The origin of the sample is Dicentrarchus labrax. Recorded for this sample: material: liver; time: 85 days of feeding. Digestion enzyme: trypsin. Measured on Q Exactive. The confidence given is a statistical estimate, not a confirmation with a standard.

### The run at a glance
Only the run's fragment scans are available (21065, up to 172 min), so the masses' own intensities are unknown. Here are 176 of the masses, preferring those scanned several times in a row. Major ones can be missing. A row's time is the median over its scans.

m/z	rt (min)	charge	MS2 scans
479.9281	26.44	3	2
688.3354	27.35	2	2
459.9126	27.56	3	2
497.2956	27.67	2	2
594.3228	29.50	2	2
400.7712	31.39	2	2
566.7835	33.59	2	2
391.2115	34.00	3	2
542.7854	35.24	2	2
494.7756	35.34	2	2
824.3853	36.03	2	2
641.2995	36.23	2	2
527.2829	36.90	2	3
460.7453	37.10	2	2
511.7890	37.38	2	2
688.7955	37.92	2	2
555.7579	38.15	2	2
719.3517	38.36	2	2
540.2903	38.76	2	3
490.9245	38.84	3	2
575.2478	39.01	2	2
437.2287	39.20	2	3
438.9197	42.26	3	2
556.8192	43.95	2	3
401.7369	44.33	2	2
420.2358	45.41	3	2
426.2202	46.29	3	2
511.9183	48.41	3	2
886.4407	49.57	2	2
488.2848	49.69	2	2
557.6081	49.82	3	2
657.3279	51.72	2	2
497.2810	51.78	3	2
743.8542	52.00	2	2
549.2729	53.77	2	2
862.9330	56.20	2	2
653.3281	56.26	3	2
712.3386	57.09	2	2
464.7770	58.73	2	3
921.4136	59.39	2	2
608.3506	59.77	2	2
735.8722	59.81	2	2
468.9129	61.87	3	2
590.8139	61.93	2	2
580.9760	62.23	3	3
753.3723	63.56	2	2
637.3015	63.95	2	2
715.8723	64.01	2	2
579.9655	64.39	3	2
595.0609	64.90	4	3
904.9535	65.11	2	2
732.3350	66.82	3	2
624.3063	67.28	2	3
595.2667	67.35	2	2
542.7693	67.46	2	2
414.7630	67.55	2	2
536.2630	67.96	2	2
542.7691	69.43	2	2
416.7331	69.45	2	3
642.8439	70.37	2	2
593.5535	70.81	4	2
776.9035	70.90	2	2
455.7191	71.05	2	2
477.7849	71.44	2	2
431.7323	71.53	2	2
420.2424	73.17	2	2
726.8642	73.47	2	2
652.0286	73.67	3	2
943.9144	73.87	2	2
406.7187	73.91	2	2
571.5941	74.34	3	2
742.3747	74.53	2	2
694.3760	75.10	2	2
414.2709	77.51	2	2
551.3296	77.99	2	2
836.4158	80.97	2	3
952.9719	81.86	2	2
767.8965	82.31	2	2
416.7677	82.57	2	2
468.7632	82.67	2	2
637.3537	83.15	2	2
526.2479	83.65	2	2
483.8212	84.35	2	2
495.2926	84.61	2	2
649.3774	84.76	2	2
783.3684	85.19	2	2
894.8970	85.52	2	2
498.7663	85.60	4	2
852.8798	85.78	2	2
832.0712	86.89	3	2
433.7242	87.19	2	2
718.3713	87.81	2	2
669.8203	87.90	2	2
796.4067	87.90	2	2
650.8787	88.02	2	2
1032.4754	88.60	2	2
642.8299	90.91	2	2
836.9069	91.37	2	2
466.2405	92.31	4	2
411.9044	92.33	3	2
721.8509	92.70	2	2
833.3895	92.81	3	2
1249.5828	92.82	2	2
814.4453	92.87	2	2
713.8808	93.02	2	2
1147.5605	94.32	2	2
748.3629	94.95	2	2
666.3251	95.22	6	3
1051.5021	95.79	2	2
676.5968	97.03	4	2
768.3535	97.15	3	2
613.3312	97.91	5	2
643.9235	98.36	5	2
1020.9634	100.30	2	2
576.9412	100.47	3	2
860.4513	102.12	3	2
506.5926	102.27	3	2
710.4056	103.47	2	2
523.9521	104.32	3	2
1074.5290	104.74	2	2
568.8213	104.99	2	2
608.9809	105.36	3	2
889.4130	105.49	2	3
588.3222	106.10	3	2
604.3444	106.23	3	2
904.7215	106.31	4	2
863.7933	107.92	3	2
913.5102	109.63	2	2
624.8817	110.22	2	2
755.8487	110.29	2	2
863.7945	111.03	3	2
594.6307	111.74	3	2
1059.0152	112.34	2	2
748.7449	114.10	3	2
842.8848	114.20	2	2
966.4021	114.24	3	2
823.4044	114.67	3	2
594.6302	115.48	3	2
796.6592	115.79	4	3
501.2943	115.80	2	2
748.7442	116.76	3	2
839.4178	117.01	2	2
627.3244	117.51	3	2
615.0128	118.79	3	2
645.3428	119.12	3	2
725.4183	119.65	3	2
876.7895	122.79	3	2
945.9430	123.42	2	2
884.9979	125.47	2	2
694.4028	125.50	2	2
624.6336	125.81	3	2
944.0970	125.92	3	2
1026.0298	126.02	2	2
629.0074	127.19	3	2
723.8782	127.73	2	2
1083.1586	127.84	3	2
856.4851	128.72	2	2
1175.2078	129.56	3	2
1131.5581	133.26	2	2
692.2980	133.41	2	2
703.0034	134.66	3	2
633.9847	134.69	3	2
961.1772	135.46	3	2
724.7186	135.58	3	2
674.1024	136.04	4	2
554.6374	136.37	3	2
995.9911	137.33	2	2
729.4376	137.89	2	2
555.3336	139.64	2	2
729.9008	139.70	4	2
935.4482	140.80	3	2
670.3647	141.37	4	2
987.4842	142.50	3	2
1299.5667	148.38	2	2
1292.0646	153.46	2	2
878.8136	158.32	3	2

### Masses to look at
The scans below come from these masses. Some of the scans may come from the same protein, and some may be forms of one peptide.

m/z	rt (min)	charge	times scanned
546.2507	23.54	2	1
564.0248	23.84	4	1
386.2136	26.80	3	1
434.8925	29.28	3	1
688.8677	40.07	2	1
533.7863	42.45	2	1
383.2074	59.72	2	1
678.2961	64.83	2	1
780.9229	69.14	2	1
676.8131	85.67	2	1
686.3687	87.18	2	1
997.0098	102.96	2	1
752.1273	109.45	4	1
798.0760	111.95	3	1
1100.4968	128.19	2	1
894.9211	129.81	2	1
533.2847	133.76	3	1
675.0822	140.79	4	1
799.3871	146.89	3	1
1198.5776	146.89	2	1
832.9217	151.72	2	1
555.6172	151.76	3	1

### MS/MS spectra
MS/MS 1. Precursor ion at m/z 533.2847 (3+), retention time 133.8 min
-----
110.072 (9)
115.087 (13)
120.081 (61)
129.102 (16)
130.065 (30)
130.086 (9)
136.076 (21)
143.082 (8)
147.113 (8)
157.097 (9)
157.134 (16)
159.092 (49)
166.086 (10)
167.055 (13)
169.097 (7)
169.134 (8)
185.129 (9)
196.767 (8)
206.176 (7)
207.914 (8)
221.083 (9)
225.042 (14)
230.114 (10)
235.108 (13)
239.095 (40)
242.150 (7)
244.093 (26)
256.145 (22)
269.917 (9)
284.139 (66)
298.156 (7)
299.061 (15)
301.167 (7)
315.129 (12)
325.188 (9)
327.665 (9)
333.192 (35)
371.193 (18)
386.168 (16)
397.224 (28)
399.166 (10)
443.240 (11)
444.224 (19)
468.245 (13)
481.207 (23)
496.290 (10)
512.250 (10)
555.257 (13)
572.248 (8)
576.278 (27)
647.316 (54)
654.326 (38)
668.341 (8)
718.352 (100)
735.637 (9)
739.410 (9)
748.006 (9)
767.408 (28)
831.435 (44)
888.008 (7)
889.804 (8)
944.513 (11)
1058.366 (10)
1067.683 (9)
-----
Interpretation: VGVDPWIIAADQWK - 0.99
Protein: Xaa-Pro aminopeptidase 1 (xpnpep1, A0A8C4GF36)
Assignments:
m/z 147.113: y1
m/z 333.192: y2
m/z 576.278: y4
m/z 647.316: y5
m/z 718.352: y6
m/z 831.435: y7
m/z 944.513: y8
m/z 157.097: b2
m/z 371.193: b4
m/z 468.245: b5
m/z 654.326: b6
m/z 767.408: b7
m/z 130.086: y1-NH3
m/z 443.240: y3-H2O
m/z 444.224: y3-NH3
m/z 129.102: a2
m/z 739.410: a7
m/z 115.087: internal-AA-CO
m/z 143.082: internal-AA
m/z 157.134: internal-IA-CO
m/z 185.129: internal-IA
m/z 244.093: internal-DQ
m/z 256.145: internal-PW-CO
m/z 284.139: internal-PW
m/z 315.129: internal-ADQ
m/z 386.168: internal-AADQ
m/z 397.224: internal-PWI
m/z 399.166: internal-DPW
m/z 512.250: internal-DPWI
m/z 159.092: immonium W

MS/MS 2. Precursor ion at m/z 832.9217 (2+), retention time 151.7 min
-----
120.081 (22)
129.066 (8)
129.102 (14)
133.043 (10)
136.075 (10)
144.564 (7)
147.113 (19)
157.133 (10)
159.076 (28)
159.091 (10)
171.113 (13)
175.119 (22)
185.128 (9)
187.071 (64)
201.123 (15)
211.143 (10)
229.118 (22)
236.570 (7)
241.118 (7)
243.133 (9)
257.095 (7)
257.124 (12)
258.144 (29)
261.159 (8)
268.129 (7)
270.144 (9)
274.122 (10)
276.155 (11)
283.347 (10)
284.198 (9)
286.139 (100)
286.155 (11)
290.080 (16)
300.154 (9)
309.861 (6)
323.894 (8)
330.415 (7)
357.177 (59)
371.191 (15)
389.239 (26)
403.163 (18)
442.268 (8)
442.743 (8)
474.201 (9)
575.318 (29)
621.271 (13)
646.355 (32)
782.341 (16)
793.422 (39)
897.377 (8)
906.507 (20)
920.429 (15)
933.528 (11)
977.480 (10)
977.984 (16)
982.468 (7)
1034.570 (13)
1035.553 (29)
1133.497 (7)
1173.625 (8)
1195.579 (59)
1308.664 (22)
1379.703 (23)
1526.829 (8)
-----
Interpretation: DAVALC(+57.02)ELFAWLEK - 0.99
Protein: Xaa-Pro aminopeptidase 1 (xpnpep1, A0A8C4GF36)
Assignments:
m/z 147.113: y1
m/z 276.155: y2
m/z 389.239: y3
m/z 575.318: y4
m/z 646.355: y5
m/z 793.422: y6
m/z 906.507: y7
m/z 1035.553: y8
m/z 1195.579: y9
m/z 1308.664: y10
m/z 1379.703: y11
m/z 187.071: b2
m/z 286.139: b3
m/z 357.177: b4
m/z 129.102: y1-H2O
m/z 268.129: b3-H2O
m/z 159.076: a2
m/z 258.144: a3
m/z 157.133: internal-AL-CO
m/z 171.113: internal-AV
m/z 185.128: internal-AL
m/z 243.133: internal-EL
m/z 261.159: internal-LF
m/z 274.122: internal-LC(+57.02)
m/z 284.198: internal-VAL
m/z 290.080: internal-C(+57.02)E
m/z 403.163: internal-LC(+57.02)E
m/z 474.201: internal-ALC(+57.02)E
m/z 120.081: immonium F
m/z 133.043: immonium C(cam)
m/z 159.091: immonium W

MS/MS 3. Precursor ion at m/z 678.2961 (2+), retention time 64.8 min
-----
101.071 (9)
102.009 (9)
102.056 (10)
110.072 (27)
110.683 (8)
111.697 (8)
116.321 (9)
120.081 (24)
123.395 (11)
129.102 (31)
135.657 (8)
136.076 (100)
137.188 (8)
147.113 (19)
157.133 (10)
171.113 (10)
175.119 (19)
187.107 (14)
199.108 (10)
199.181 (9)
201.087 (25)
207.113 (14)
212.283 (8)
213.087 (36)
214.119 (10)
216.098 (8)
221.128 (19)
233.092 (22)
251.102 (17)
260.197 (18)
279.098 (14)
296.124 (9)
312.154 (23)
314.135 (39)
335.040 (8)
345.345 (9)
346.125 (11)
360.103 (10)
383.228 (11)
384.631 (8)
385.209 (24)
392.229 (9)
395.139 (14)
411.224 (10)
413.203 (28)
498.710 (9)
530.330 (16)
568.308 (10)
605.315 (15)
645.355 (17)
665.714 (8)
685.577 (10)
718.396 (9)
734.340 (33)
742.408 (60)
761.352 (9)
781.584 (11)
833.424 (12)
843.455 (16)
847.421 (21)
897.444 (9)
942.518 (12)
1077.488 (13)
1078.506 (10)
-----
Interpretation: YDDEDITEDIK - 0.99
Protein: V-type proton ATPase subunit H (atp6v1h, A0A8C4I1M3)
Assignments:
m/z 147.113: y1
m/z 260.197: y2
m/z 605.315: y5
m/z 718.396: y6
m/z 833.424: y7
m/z 1077.488: y9
m/z 279.098: b2
m/z 129.102: y1-H2O
m/z 251.102: a2
m/z 346.125: internal-TED
m/z 360.103: internal-DDE
m/z 102.056: immonium E
m/z 136.076: immonium Y

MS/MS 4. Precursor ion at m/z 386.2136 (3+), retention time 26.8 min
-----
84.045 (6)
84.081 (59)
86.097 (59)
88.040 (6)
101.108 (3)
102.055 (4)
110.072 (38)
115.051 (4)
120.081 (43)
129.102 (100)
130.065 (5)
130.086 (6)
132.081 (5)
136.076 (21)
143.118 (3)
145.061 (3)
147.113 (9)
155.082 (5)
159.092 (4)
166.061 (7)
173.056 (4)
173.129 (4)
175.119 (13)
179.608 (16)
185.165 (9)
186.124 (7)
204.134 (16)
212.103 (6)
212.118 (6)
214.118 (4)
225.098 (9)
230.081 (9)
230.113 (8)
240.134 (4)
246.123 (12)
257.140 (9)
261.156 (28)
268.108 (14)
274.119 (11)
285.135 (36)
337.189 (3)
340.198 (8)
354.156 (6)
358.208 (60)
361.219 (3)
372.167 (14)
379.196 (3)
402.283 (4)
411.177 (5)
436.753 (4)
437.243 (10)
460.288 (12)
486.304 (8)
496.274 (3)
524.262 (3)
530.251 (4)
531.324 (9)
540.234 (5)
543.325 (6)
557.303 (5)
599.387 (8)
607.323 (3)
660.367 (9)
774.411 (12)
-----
Interpretation: FHSWLKPGGK - 0.99
Protein: phosphoethanolamine N-methyltransferase (pmt, A0A8C4F0C1)
Assignments:
m/z 147.113: y1
m/z 204.134: y2
m/z 261.156: y3
m/z 358.208: y4
m/z 179.608: y4²⁺
m/z 486.304: y5
m/z 599.387: y6
m/z 436.753: y8²⁺
m/z 337.189: y9³⁺
m/z 285.135: b2
m/z 372.167: b3
m/z 129.102: y1-H2O
m/z 130.086: y1-NH3
m/z 186.124: y2-H2O
m/z 340.198: y4-H2O
m/z 496.274: y9-H2O²⁺
m/z 354.156: b3-H2O
m/z 540.234: b4-H2O
m/z 257.140: a2
m/z 115.051: internal-GG
m/z 155.082: internal-PG
m/z 212.103: internal-PGG
m/z 225.098: internal-HS
m/z 246.123: internal-SW-CO
m/z 274.119: internal-SW
m/z 411.177: internal-HSW
m/z 524.262: internal-HSWL
m/z 84.081: immonium K-NH3
m/z 86.097: immonium L/I
m/z 101.108: immonium K
m/z 110.072: immonium H
m/z 120.081: immonium F
m/z 159.092: immonium W

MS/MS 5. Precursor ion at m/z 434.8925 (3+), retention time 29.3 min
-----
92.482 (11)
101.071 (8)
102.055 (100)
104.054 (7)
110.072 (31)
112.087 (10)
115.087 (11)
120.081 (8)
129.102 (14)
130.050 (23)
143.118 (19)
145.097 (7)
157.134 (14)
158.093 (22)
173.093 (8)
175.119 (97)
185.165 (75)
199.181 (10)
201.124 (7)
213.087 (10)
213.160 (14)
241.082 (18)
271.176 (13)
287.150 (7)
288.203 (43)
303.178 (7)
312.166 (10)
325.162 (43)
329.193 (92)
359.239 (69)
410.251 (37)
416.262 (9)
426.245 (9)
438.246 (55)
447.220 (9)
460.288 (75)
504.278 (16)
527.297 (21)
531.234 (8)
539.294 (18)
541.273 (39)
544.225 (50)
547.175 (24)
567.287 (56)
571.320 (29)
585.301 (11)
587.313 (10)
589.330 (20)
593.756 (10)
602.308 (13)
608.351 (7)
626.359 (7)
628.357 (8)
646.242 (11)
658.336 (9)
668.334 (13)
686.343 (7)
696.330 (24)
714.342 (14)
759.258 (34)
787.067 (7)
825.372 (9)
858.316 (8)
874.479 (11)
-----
Interpretation: EGRLEEETALR - 0.99
Protein: Serine/threonine-protein phosphatase (ppp3ccb, A0A8C4IHB8)
Assignments:
m/z 175.119: y1
m/z 288.203: y2
m/z 359.239: y3
m/z 460.288: y4
m/z 589.330: y5
m/z 587.313: y10²⁺
m/z 585.301: b5
m/z 714.342: b6
m/z 158.093: y1-NH3
m/z 271.176: y2-NH3
m/z 571.320: y5-H2O
m/z 325.162: b3-H2O
m/z 438.246: b4-H2O
m/z 567.287: b5-H2O
m/z 696.330: b6-H2O
m/z 825.372: b7-H2O
m/z 102.055: a1
m/z 686.343: a6
m/z 145.097: internal-TA-CO
m/z 173.093: internal-TA
m/z 112.087: immonium R-NH3

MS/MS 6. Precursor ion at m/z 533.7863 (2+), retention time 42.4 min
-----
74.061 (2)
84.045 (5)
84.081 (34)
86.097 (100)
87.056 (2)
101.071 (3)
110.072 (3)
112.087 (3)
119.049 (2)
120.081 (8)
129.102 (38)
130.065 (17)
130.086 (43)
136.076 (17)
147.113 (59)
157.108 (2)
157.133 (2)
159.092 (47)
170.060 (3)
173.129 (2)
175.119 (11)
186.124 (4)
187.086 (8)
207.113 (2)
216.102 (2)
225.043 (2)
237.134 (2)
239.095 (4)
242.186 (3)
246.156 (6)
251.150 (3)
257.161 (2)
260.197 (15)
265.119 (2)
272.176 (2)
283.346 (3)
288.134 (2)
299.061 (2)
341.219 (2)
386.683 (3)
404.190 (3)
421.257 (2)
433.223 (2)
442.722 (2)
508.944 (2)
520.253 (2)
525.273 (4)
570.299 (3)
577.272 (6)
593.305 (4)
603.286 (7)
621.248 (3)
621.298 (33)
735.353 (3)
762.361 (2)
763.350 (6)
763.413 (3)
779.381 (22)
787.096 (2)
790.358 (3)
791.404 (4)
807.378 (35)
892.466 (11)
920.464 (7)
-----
Interpretation: RFESTWIK - 0.99
Protein: Direct IAP-binding protein with low pI (LOC127362293, A0A8P4G9I4)
Assignments:
m/z 147.113: y1
m/z 260.197: y2
m/z 433.223: b3
m/z 520.253: b4
m/z 621.298: b5
m/z 807.378: b6
m/z 404.190: b6²⁺
m/z 920.464: b7
m/z 129.102: y1-H2O
m/z 130.086: y1-NH3
m/z 242.186: y2-H2O
m/z 603.286: b5-H2O
m/z 790.358: b6-NH3
m/z 593.305: a5
m/z 779.381: a6
m/z 892.466: a7
m/z 525.273: p-NH3²⁺
m/z 288.134: internal-TW
m/z 74.061: immonium T
m/z 84.045: immonium E-H2O
m/z 84.081: immonium K-NH3
m/z 86.097: immonium L/I
m/z 112.087: immonium R-NH3
m/z 120.081: immonium F
m/z 159.092: immonium W

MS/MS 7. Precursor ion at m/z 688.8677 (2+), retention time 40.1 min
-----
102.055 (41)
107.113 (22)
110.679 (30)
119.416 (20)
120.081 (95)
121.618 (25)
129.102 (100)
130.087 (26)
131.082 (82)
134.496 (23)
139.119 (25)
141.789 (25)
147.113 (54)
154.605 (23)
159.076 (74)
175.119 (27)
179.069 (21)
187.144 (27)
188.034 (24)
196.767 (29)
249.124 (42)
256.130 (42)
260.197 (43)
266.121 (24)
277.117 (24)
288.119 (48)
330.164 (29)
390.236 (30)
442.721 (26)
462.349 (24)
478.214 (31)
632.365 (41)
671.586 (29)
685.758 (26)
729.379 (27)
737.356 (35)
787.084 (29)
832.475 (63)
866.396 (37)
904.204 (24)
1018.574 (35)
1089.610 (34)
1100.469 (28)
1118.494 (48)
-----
Interpretation: SAEASVSLLEKDK - 0.99
Protein: Rho-associated protein kinase (rock1, A0A8C4ERE8)
Assignments:
m/z 147.113: y1
m/z 390.236: y3
m/z 632.365: y5
m/z 832.475: y7
m/z 1018.574: y9
m/z 1089.610: y10
m/z 159.076: b2
m/z 288.119: b3
m/z 129.102: y1-H2O
m/z 130.087: y1-NH3
m/z 131.082: a2
m/z 102.055: immonium E

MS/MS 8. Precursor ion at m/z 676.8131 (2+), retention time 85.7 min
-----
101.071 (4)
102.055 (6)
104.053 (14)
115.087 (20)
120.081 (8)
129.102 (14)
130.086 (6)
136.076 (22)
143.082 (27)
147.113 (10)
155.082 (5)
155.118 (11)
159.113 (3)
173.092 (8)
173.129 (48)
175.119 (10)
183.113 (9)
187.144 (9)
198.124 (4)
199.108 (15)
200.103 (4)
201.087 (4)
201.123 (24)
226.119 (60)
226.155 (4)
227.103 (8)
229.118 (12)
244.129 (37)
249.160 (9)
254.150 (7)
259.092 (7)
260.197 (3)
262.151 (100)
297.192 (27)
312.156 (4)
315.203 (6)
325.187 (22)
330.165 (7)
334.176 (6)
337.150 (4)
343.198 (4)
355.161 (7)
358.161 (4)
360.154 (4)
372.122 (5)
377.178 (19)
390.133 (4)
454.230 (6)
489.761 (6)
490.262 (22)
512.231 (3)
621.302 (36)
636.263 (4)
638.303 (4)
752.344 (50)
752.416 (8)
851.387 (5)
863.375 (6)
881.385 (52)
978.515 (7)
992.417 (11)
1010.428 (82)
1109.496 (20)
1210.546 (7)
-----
Interpretation: AATVEEMMLDSR - 0.99
Protein: phosphoethanolamine N-methyltransferase (pmt, A0A8C4F0C1)
Assignments:
m/z 175.119: y1
m/z 262.151: y2
m/z 377.178: y3
m/z 490.262: y4
m/z 621.302: y5
m/z 752.344: y6
m/z 881.385: y7
m/z 1010.428: y8
m/z 1109.496: y9
m/z 1210.546: y10
m/z 143.082: b2
m/z 244.129: b3
m/z 343.198: b4
m/z 360.154: y3-NH3
m/z 992.417: y8-H2O
m/z 226.119: b3-H2O
m/z 325.187: b4-H2O
m/z 454.230: b5-H2O
m/z 115.087: a2
m/z 315.203: a4
m/z 155.082: internal-AT-H2O
m/z 173.092: internal-AT
m/z 173.129: internal-TV-CO
m/z 183.113: internal-TV-H2O
m/z 201.123: internal-TV
m/z 229.118: internal-VE
m/z 259.092: internal-EE
m/z 312.156: internal-TVE-H2O
m/z 330.165: internal-TVE
m/z 358.161: internal-VEE
m/z 372.122: internal-EEM-H2O
m/z 390.133: internal-EEM
m/z 102.055: immonium E
m/z 104.053: immonium M

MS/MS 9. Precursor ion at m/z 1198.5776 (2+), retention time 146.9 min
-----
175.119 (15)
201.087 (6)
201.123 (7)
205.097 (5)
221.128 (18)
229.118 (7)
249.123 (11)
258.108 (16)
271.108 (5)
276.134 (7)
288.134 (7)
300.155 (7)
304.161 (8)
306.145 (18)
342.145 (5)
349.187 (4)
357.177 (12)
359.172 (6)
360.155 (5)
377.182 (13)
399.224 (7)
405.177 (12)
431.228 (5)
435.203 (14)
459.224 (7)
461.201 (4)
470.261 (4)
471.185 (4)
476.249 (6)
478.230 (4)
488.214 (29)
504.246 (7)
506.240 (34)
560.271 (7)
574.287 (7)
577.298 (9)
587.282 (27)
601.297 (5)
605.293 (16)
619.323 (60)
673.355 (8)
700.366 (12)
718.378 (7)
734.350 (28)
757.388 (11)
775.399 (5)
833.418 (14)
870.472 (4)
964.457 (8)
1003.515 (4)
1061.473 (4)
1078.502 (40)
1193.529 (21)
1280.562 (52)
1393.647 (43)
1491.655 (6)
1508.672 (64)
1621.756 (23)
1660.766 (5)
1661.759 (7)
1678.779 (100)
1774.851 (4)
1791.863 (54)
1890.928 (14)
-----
Interpretation: TFGAEVLGLDLSDNMVDIAMER - 0.99
Protein: phosphoethanolamine N-methyltransferase (pmt, A0A8C4F0C1)
Assignments:
m/z 175.119: y1
m/z 304.161: y2
m/z 435.203: y3
m/z 506.240: y4
m/z 619.323: y5
m/z 734.350: y6
m/z 833.418: y7
m/z 964.457: y8
m/z 1078.502: y9
m/z 1193.529: y10
m/z 1280.562: y11
m/z 1393.647: y12
m/z 1508.672: y13
m/z 1621.756: y14
m/z 1678.779: y15
m/z 1791.863: y16
m/z 249.123: b2
m/z 306.145: b3
m/z 377.182: b4
m/z 605.293: b6
m/z 718.378: b7
m/z 775.399: b8
m/z 1003.515: b10
m/z 1890.928: b18
m/z 1061.473: y9-NH3
m/z 1491.655: y13-NH3
m/z 1660.766: y15-H2O
m/z 1661.759: y15-NH3
m/z 1774.851: y16-NH3
m/z 288.134: b3-H2O
m/z 359.172: b4-H2O
m/z 488.214: b5-H2O
m/z 587.282: b6-H2O
m/z 700.366: b7-H2O
m/z 757.388: b8-H2O
m/z 870.472: b9-H2O
m/z 221.128: a2
m/z 349.187: a4
m/z 577.298: a6
m/z 201.087: internal-AE
m/z 201.123: internal-LS
m/z 205.097: internal-FG
m/z 229.118: internal-EV
m/z 258.108: internal-GAE
m/z 276.134: internal-FGA
m/z 300.155: internal-AEV
m/z 357.177: internal-GAEV
m/z 399.224: internal-EVLG
m/z 405.177: internal-FGAE
m/z 459.224: internal-MVDI

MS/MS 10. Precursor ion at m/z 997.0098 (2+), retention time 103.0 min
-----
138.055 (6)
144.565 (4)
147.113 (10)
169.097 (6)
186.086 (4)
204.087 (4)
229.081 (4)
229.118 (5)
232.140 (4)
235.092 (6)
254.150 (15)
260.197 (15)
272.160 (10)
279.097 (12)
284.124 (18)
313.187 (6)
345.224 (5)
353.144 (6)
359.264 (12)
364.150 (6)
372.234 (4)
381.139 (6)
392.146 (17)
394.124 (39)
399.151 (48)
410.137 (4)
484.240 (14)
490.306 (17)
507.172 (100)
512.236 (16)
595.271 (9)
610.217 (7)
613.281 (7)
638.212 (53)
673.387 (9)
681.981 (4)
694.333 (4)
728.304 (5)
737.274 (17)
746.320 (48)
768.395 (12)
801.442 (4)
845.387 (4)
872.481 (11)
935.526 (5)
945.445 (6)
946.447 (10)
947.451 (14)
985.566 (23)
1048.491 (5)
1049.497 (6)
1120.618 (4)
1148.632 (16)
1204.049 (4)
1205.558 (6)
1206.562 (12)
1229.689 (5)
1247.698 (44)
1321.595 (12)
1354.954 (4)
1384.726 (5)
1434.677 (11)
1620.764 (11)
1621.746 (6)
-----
Interpretation: no confident match

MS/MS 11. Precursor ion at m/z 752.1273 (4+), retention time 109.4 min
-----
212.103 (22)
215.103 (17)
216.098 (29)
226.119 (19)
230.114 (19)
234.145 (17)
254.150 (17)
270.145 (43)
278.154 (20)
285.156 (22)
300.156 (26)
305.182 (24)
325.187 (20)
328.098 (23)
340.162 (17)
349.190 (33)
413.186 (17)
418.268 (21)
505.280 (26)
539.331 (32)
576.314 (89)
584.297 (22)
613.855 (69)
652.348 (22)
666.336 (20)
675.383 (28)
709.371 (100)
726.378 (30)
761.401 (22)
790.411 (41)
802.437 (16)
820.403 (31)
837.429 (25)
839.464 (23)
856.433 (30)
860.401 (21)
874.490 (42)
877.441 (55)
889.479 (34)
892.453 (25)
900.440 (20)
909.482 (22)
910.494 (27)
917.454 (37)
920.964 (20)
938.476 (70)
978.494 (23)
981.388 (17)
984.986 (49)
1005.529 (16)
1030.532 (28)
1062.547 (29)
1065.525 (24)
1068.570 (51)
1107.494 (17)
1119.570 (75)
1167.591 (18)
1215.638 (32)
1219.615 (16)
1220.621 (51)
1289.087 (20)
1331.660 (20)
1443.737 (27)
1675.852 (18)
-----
Interpretation: LDNDRVIGFHYLGPNAGEVTQGFGVAMK - 0.90
Protein: thioredoxin-disulfide reductase (NADPH) (A0A8C4EY79)
Assignments:
m/z 278.154: y2
m/z 349.190: y3
m/z 505.280: y5
m/z 652.348: y6
m/z 709.371: y7
m/z 837.429: y8
m/z 938.476: y9
m/z 1675.852: y17
m/z 1030.532: b9
m/z 1167.591: b10
m/z 584.297: b10²⁺
m/z 1443.737: b12
m/z 856.433: b15²⁺
m/z 984.986: b18²⁺
m/z 820.403: y8-NH3
m/z 790.411: b14-H2O²⁺
m/z 340.162: internal-GPNA
Further peaks fit a co-eluting peptide: STVFGTALSYTSLR (2+), giving y6 726.378, y7 839.464, y8 910.494, y10 1068.570, y11 1215.638

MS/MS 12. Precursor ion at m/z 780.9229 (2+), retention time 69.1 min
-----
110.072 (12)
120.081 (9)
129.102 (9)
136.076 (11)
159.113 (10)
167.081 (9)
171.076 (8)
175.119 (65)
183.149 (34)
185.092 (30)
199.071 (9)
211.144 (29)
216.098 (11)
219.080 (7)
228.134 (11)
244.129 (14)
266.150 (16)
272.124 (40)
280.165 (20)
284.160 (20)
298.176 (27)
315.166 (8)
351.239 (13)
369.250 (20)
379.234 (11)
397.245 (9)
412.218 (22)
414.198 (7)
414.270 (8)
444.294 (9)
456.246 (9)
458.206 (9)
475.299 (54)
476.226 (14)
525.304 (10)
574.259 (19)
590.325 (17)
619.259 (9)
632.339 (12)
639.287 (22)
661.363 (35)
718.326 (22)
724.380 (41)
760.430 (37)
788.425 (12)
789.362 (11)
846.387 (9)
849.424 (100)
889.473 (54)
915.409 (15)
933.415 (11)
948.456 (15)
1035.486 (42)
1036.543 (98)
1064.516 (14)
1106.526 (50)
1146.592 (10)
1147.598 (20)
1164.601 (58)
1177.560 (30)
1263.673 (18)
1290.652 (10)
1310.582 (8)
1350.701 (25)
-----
Interpretation: LPSVQFEVADATKR - 0.99
Protein: phosphoethanolamine N-methyltransferase (pmt, A0A8C4F0C1)
Assignments:
m/z 175.119: y1
m/z 475.299: y4
m/z 590.325: y5
m/z 661.363: y6
m/z 760.430: y7
m/z 889.473: y8
m/z 1036.543: y9
m/z 1164.601: y10
m/z 1263.673: y11
m/z 632.339: y11²⁺
m/z 1350.701: y12
m/z 724.380: y13²⁺
m/z 211.144: b2
m/z 298.176: b3
m/z 397.245: b4
m/z 525.304: b5
m/z 1146.592: y10-H2O
m/z 280.165: b3-H2O
m/z 379.234: b4-H2O
m/z 183.149: a2
m/z 369.250: a4
m/z 167.081: internal-PS-H2O
m/z 185.092: internal-PS
m/z 228.134: internal-VQ
m/z 266.150: internal-PSV-H2O
m/z 284.160: internal-PSV
m/z 315.166: internal-SVQ
m/z 412.218: internal-PSVQ
m/z 120.081: immonium F

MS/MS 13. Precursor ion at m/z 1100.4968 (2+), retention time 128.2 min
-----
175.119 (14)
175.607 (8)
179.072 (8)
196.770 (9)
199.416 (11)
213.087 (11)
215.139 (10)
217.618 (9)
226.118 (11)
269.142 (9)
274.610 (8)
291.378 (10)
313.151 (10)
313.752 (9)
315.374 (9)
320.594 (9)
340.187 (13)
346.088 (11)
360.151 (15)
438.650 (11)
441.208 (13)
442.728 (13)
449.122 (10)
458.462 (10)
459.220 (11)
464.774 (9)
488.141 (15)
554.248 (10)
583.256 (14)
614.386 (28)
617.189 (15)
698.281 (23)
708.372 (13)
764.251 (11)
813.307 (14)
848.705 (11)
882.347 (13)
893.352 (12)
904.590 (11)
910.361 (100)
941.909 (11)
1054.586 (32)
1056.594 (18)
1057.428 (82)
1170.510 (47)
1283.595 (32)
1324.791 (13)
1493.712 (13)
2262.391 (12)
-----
Interpretation: TSGNVDDDLIIFPDDC(+57.02)EFK - 0.99
Protein: Proteasomal ubiquitin receptor ADRM1 (adrm1, A0A8C4DNV2)
Assignments:
m/z 583.256: y4
m/z 698.281: y5
m/z 813.307: y6
m/z 910.361: y7
m/z 1057.428: y8
m/z 1170.510: y9
m/z 1283.595: y10
m/z 360.151: b4
m/z 459.220: b5
m/z 441.208: b5-H2O
m/z 213.087: internal-PD
m/z 346.088: internal-DDD
m/z 488.141: internal-PDDC(+57.02)
m/z 617.189: internal-PDDC(+57.02)E
m/z 764.251: internal-PDDC(+57.02)EF

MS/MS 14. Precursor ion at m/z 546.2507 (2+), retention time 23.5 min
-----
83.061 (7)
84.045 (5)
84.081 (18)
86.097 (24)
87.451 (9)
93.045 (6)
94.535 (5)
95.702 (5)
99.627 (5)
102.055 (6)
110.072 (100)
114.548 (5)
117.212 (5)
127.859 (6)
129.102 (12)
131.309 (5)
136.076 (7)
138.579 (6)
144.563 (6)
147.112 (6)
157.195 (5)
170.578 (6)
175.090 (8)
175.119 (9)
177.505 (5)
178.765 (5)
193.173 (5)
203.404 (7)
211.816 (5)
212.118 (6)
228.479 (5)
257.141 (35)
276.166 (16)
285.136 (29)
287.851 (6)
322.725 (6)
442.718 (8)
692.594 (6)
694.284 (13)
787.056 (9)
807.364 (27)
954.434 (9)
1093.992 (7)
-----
Interpretation: HFLC(+57.02)EETR - 0.99
Protein: SEC14-like protein 2 (sec14l7, A0A8C4DZT9)
Assignments:
m/z 175.119: y1
m/z 276.166: y2
m/z 694.284: y5
m/z 807.364: y6
m/z 954.434: y7
m/z 285.136: b2
m/z 257.141: a2
m/z 84.045: immonium E-H2O
m/z 86.097: immonium L/I
m/z 102.055: immonium E
m/z 110.072: immonium H

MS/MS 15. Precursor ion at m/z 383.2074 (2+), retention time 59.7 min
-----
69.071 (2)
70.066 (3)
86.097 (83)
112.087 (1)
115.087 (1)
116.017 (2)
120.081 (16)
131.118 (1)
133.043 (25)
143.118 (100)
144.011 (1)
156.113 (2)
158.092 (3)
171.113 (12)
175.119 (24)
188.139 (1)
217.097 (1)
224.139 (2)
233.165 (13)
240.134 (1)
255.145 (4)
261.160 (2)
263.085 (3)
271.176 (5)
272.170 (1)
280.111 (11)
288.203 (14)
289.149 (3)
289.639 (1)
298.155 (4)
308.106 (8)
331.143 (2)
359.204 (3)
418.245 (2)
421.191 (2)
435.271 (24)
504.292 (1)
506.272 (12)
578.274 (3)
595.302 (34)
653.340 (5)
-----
Interpretation: no reliable match

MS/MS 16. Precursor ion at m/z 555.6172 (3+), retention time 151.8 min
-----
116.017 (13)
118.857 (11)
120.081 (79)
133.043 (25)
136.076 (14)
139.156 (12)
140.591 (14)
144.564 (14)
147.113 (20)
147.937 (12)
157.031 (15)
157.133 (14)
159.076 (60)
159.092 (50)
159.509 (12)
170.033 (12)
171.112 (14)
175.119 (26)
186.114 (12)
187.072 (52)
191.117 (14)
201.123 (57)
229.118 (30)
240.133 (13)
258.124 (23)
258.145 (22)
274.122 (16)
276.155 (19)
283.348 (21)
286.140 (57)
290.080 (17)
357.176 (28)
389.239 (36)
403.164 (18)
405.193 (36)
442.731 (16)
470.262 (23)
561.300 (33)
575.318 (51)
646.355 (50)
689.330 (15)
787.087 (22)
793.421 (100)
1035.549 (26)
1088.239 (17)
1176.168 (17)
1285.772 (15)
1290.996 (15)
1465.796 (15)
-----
The same neutral mass as scan 2, at another charge and at about the same time. Recurring here: that scan's b4, y1, y2, y3, y4, y5, y6 and y8.
Interpretation: DAVALC(+57.02)ELFAWLEK - 0.99
Protein: Xaa-Pro aminopeptidase 1 (xpnpep1, A0A8C4GF36)
Assignments:
m/z 147.113: y1
m/z 276.155: y2
m/z 389.239: y3
m/z 575.318: y4
m/z 646.355: y5
m/z 793.421: y6
m/z 1035.549: y8
m/z 187.072: b2
m/z 286.140: b3
m/z 357.176: b4
m/z 470.262: b5
m/z 159.076: a2
m/z 258.145: a3
m/z 171.112: internal-AV
m/z 258.124: internal-AW
m/z 274.122: internal-LC(+57.02)
m/z 290.080: internal-C(+57.02)E
m/z 403.164: internal-LC(+57.02)E
m/z 405.193: internal-FAW
m/z 120.081: immonium F
m/z 133.043: immonium C(cam)
m/z 159.092: immonium W

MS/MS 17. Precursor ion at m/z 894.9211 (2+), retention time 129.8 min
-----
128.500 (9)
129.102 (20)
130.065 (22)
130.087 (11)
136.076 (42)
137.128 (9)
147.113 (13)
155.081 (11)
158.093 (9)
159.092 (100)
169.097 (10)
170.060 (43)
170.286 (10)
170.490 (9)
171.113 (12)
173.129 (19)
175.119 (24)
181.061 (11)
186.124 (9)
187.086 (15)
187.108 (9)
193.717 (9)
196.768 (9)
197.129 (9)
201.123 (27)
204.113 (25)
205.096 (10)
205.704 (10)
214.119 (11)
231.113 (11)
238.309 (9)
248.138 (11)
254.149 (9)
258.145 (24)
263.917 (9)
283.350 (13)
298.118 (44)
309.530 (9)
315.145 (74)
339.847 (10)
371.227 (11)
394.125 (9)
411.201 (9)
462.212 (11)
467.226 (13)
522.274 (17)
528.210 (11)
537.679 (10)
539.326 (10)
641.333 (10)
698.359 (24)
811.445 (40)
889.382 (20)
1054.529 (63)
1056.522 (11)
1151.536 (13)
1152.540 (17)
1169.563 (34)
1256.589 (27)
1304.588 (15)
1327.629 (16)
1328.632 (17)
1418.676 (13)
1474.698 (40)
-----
Interpretation: WQFASDGADIGFGVYR - 0.99
Protein: SEC14-like protein 2 (sec14l7, A0A8C4DZT9)
Assignments:
m/z 175.119: y1
m/z 641.333: y5
m/z 698.359: y6
m/z 811.445: y7
m/z 1054.529: y10
m/z 1169.563: y11
m/z 1256.589: y12
m/z 1327.629: y13
m/z 1474.698: y14
m/z 315.145: b2
m/z 462.212: b3
m/z 158.093: y1-NH3
m/z 1151.536: y11-H2O
m/z 1152.540: y11-NH3
m/z 298.118: b2-NH3
m/z 171.113: internal-IG
m/z 205.096: internal-GF
m/z 467.226: internal-FGVY
m/z 136.076: immonium Y
m/z 159.092: immonium W
m/z 1328.632: y13 iso1

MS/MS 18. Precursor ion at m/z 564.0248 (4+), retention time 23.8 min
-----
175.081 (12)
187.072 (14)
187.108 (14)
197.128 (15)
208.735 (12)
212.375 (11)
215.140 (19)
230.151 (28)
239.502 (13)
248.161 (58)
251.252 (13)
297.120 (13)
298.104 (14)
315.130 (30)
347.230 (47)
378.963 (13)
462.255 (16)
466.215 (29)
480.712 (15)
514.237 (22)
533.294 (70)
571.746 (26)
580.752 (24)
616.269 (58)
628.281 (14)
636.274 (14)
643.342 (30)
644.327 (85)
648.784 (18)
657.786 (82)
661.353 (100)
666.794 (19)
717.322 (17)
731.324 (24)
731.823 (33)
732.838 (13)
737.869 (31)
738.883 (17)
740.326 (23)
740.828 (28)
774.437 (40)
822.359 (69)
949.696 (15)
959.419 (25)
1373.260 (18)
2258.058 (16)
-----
Interpretation: NRQDNGHHSNATFIQADVTK - 0.99
Protein: phosphoethanolamine N-methyltransferase (pmt, A0A8C4F0C1)
Assignments:
m/z 248.161: y2
m/z 347.230: y3
m/z 462.255: y4
m/z 533.294: y5
m/z 661.353: y6
m/z 774.437: y7
m/z 514.237: b4
m/z 628.281: b5
m/z 822.359: b7
m/z 959.419: b8
m/z 580.752: b10²⁺
m/z 616.269: b11²⁺
m/z 666.794: b12²⁺
m/z 740.326: b13²⁺
m/z 230.151: y2-H2O
m/z 643.342: y6-H2O
m/z 644.327: y6-NH3
m/z 571.746: b10-H2O²⁺
m/z 657.786: b12-H2O²⁺
m/z 731.324: b13-H2O²⁺
m/z 187.072: internal-AD
m/z 315.130: internal-QAD
m/z 731.823: b13-H2O²⁺ iso1
m/z 740.828: b13²⁺ iso1

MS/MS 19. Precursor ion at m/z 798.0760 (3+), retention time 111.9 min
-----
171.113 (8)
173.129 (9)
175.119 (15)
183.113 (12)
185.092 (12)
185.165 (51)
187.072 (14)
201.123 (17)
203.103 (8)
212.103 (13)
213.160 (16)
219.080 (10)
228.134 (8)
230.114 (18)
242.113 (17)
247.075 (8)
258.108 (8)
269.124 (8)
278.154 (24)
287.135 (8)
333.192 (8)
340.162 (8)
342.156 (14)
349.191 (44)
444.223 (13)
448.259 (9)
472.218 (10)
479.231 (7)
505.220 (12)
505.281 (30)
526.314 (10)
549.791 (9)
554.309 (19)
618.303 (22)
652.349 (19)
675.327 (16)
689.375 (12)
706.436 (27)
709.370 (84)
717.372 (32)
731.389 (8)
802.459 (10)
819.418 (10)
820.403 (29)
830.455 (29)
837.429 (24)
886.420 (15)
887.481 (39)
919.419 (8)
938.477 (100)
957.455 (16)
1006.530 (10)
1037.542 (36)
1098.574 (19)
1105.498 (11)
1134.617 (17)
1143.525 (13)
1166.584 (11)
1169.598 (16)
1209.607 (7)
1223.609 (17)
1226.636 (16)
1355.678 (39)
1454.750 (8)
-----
Compared with scan 11, this peptide measures about 613.27 Da lighter. Recurring here: scan 11's y2, y3, y5, y6, y7, y8 and y9. Shifted by that mass, divided by the ion's charge: scan 11's b10 to 554.309 (b5 here), b12 to 830.455 (b7 here), b15²⁺ to 549.791 (b10²⁺ here).
Interpretation: VIGFHYLGPNAGEVTQGFGVAMK - 0.99
Protein: thioredoxin-disulfide reductase (NADPH) (A0A8C4EY79)
Assignments:
m/z 278.154: y2
m/z 349.191: y3
m/z 448.259: y4
m/z 505.281: y5
m/z 652.349: y6
m/z 709.370: y7
m/z 837.429: y8
m/z 938.477: y9
m/z 1037.542: y10
m/z 1166.584: y11
m/z 1223.609: y12
m/z 213.160: b2
m/z 554.309: b5
m/z 717.372: b6
m/z 830.455: b7
m/z 887.481: b8
m/z 1098.574: b10
m/z 549.791: b10²⁺
m/z 1226.636: b12
m/z 1355.678: b13
m/z 1454.750: b14
m/z 820.403: y8-NH3
m/z 1209.607: b12-NH3
m/z 185.165: a2
m/z 526.314: a5
m/z 689.375: a6
m/z 802.459: a7
m/z 171.113: internal-IG
m/z 173.129: internal-VT-CO
m/z 183.113: internal-VT-H2O
m/z 187.072: internal-GE
m/z 201.123: internal-VT
m/z 212.103: internal-PN
m/z 228.134: internal-GVA
m/z 230.114: internal-TQ
m/z 258.108: internal-AGE
m/z 269.124: internal-GPN
m/z 287.135: internal-TQG
m/z 340.162: internal-GPNA
m/z 342.156: internal-GFH
m/z 505.220: internal-GFHY

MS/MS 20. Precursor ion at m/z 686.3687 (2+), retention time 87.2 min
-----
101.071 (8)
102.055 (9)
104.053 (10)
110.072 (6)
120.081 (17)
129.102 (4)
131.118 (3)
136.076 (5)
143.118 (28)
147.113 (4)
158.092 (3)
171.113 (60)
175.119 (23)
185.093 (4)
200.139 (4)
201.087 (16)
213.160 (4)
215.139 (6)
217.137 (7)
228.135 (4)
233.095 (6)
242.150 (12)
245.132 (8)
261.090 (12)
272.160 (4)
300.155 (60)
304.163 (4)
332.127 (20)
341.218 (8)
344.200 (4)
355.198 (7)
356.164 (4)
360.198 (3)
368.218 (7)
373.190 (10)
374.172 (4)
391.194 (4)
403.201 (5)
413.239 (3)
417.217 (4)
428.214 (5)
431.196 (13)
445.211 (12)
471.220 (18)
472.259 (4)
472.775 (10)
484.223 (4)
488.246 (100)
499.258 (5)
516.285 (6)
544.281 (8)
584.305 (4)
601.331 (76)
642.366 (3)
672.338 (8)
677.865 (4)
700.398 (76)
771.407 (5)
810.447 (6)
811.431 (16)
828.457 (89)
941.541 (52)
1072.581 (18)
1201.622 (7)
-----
Interpretation: VAEMLQVLPSER - 0.99
Protein: SEC14-like protein 2 (sec14l7, A0A8C4DZT9)
Assignments:
m/z 175.119: y1
m/z 304.163: y2
m/z 391.194: y3
m/z 488.246: y4
m/z 601.331: y5
m/z 700.398: y6
m/z 828.457: y7
m/z 941.541: y8
m/z 1072.581: y9
m/z 1201.622: y10
m/z 171.113: b2
m/z 300.155: b3
m/z 431.196: b4
m/z 544.281: b5
m/z 672.338: b6
m/z 771.407: b7
m/z 158.092: y1-NH3
m/z 471.220: y4-NH3
m/z 584.305: y5-NH3
m/z 810.447: y7-H2O
m/z 811.431: y7-NH3
m/z 143.118: a2
m/z 272.160: a3
m/z 403.201: a4
m/z 516.285: a5
m/z 185.093: internal-PS
m/z 200.139: internal-QV-CO
m/z 201.087: internal-AE
m/z 213.160: internal-VL
m/z 217.137: internal-ML-CO
m/z 228.135: internal-QV
m/z 233.095: internal-EM-CO
m/z 242.150: internal-LQ
m/z 245.132: internal-ML
m/z 261.090: internal-EM
m/z 332.127: internal-AEM
m/z 341.218: internal-LQV
m/z 356.164: internal-EML-H2O
m/z 373.190: internal-MLQ
m/z 374.172: internal-EML
m/z 445.211: internal-AEML
m/z 472.259: internal-MLQV
m/z 101.071: immonium Q
m/z 102.055: immonium E
m/z 104.053: immonium M

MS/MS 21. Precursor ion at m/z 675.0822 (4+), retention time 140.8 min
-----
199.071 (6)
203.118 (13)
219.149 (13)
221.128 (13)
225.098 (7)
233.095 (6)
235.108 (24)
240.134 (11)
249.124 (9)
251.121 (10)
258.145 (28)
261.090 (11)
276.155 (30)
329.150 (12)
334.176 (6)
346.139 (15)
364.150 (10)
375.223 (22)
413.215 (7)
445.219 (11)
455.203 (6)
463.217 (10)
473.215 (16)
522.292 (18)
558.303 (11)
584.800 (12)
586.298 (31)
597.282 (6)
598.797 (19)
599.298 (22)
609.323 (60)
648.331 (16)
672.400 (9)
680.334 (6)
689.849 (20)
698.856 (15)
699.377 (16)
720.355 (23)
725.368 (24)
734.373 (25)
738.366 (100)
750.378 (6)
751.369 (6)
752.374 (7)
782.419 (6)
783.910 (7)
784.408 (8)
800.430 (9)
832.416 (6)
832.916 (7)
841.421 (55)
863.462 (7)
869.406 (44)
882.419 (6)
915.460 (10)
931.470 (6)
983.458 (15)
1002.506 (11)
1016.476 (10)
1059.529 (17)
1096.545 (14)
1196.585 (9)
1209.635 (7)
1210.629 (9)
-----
Interpretation: FTSHLLTMAGHVTAVDFMESFVEK - 0.99
Protein: phosphoethanolamine N-methyltransferase (pmt, A0A8C4F0C1)
Assignments:
m/z 276.155: y2
m/z 375.223: y3
m/z 522.292: y4
m/z 609.323: y5
m/z 738.366: y6
m/z 869.406: y7
m/z 1016.476: y8
m/z 751.369: y13²⁺
m/z 249.124: b2
m/z 473.215: b4
m/z 586.298: b5
m/z 699.377: b6
m/z 800.430: b7
m/z 931.470: b8
m/z 1002.506: b9
m/z 1059.529: b10
m/z 1196.585: b11
m/z 598.797: b11²⁺
m/z 648.331: b12²⁺
m/z 698.856: b13²⁺
m/z 734.373: b14²⁺
m/z 783.910: b15²⁺
m/z 841.421: b16²⁺
m/z 258.145: y2-H2O
m/z 720.355: y6-H2O
m/z 455.203: b4-H2O
m/z 782.419: b7-H2O
m/z 689.849: b13-H2O²⁺
m/z 725.368: b14-H2O²⁺
m/z 832.416: b16-H2O²⁺
m/z 221.128: a2
m/z 445.219: a4
m/z 558.303: a5
m/z 225.098: internal-SH
m/z 233.095: internal-TM
m/z 235.108: internal-SF
m/z 261.090: internal-ME
m/z 334.176: internal-SFV
m/z 346.139: internal-ESF-H2O
m/z 364.150: internal-ESF
m/z 463.217: internal-ESFV
m/z 599.298: b11²⁺ iso1
m/z 784.408: b15²⁺ iso1
m/z 832.916: b16-H2O²⁺ iso1

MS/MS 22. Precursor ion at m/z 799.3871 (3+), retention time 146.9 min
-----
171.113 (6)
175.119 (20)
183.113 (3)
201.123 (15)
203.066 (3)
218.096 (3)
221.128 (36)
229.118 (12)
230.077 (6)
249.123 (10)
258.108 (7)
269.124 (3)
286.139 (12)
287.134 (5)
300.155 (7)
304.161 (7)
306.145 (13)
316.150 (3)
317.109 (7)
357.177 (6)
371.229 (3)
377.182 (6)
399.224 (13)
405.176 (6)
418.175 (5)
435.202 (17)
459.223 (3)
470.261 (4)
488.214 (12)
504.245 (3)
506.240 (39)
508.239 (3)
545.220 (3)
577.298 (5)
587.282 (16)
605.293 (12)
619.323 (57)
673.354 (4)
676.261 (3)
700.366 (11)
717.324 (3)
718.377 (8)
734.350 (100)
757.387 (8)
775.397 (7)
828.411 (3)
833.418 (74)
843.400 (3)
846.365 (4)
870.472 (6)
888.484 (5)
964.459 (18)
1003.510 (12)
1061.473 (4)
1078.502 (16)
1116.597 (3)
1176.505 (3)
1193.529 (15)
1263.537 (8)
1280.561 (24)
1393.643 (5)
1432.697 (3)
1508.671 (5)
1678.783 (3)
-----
The same neutral mass as scan 9, in a different charge state and at about the same time. Recurring here: that scan's y7, y8, y9, y10, y11, y12, y13 and y15.
Interpretation: TFGAEVLGLDLSDNMVDIAMER - 0.99
Protein: phosphoethanolamine N-methyltransferase (pmt, A0A8C4F0C1)
Assignments:
m/z 175.119: y1
m/z 304.161: y2
m/z 435.202: y3
m/z 506.240: y4
m/z 619.323: y5
m/z 734.350: y6
m/z 833.418: y7
m/z 964.459: y8
m/z 1078.502: y9
m/z 1193.529: y10
m/z 1280.561: y11
m/z 1393.643: y12
m/z 1508.671: y13
m/z 1678.783: y15
m/z 249.123: b2
m/z 306.145: b3
m/z 377.182: b4
m/z 605.293: b6
m/z 718.377: b7
m/z 775.397: b8
m/z 888.484: b9
m/z 1003.510: b10
m/z 1116.597: b11
m/z 1432.697: b14
m/z 287.134: y2-NH3
m/z 418.175: y3-NH3
m/z 717.324: y6-NH3
m/z 1061.473: y9-NH3
m/z 1176.505: y10-NH3
m/z 1263.537: y11-NH3
m/z 488.214: b5-H2O
m/z 587.282: b6-H2O
m/z 700.366: b7-H2O
m/z 757.387: b8-H2O
m/z 870.472: b9-H2O
m/z 221.128: a2
m/z 577.298: a6
m/z 171.113: internal-LG
m/z 183.113: internal-LS-H2O
m/z 201.123: internal-LS
m/z 203.066: internal-SD
m/z 229.118: internal-EV
m/z 230.077: internal-DN
m/z 258.108: internal-GAE
m/z 286.139: internal-GLD
m/z 300.155: internal-AEV
m/z 316.150: internal-DLS
m/z 317.109: internal-SDN
m/z 357.177: internal-GAEV
m/z 399.224: internal-EVLG
m/z 405.176: internal-FGAE

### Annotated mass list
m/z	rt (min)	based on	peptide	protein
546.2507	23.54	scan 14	HFLC(+57.02)EETR	sec14l7
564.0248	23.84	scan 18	NRQDNGHHSNATFIQADVTK	pmt
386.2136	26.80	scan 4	FHSWLKPGGK	pmt
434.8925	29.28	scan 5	EGRLEEETALR	ppp3ccb
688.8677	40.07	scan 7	SAEASVSLLEKDK	rock1
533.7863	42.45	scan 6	RFESTWIK	Direct IAP-binding protein with low pI (A0A8P4G9I4)
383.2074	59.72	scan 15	unknown	-
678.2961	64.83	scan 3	YDDEDITEDIK	atp6v1h
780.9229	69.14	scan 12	LPSVQFEVADATKR	pmt
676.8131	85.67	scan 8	AATVEEMMLDSR	pmt
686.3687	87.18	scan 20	VAEMLQVLPSER	sec14l7
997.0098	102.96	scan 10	unknown	-
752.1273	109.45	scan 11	LDNDRVIGFHYLGPNAGEVTQGFGVAMK	thioredoxin-disulfide reductase (NADPH) (A0A8C4EY79)
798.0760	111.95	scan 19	VIGFHYLGPNAGEVTQGFGVAMK	thioredoxin-disulfide reductase (NADPH) (A0A8C4EY79)
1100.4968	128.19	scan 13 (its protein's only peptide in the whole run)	TSGNVDDDLIIFPDDC(+57.02)EFK	adrm1 (rests on one peptide)
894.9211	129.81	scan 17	WQFASDGADIGFGVYR	sec14l7
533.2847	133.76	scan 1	VGVDPWIIAADQWK	xpnpep1
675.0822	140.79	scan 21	FTSHLLTMAGHVTAVDFMESFVEK	pmt
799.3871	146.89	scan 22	TFGAEVLGLDLSDNMVDIAMER	pmt
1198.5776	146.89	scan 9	TFGAEVLGLDLSDNMVDIAMER	pmt
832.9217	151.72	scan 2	DAVALC(+57.02)ELFAWLEK	xpnpep1
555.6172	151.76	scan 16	DAVALC(+57.02)ELFAWLEK	xpnpep1

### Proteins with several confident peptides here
- Scans 1, 2 and 16: 2 peptides of Xaa-Pro aminopeptidase 1 (xpnpep1, A0A8C4GF36). These scans cover residues 153-166 and 373-386 of its 656 residues.
- Scans 4, 8, 9, 12, 18, 21 and 22: 6 peptides of phosphoethanolamine N-methyltransferase (pmt, A0A8C4F0C1). These scans cover residues 22-33, 67-110, 307-328, 334-347 and 376-385 of its 496 residues.
- Scans 11 and 19: 2 peptides of thioredoxin-disulfide reductase (NADPH) (A0A8C4EY79). These scans cover residues 533-560 of its 602 residues.
- Scans 14, 17 and 20: 3 peptides of SEC14-like protein 2 (sec14l7, A0A8C4DZT9). These scans cover residues 208-215, 306-321 and 330-341 of its 399 residues.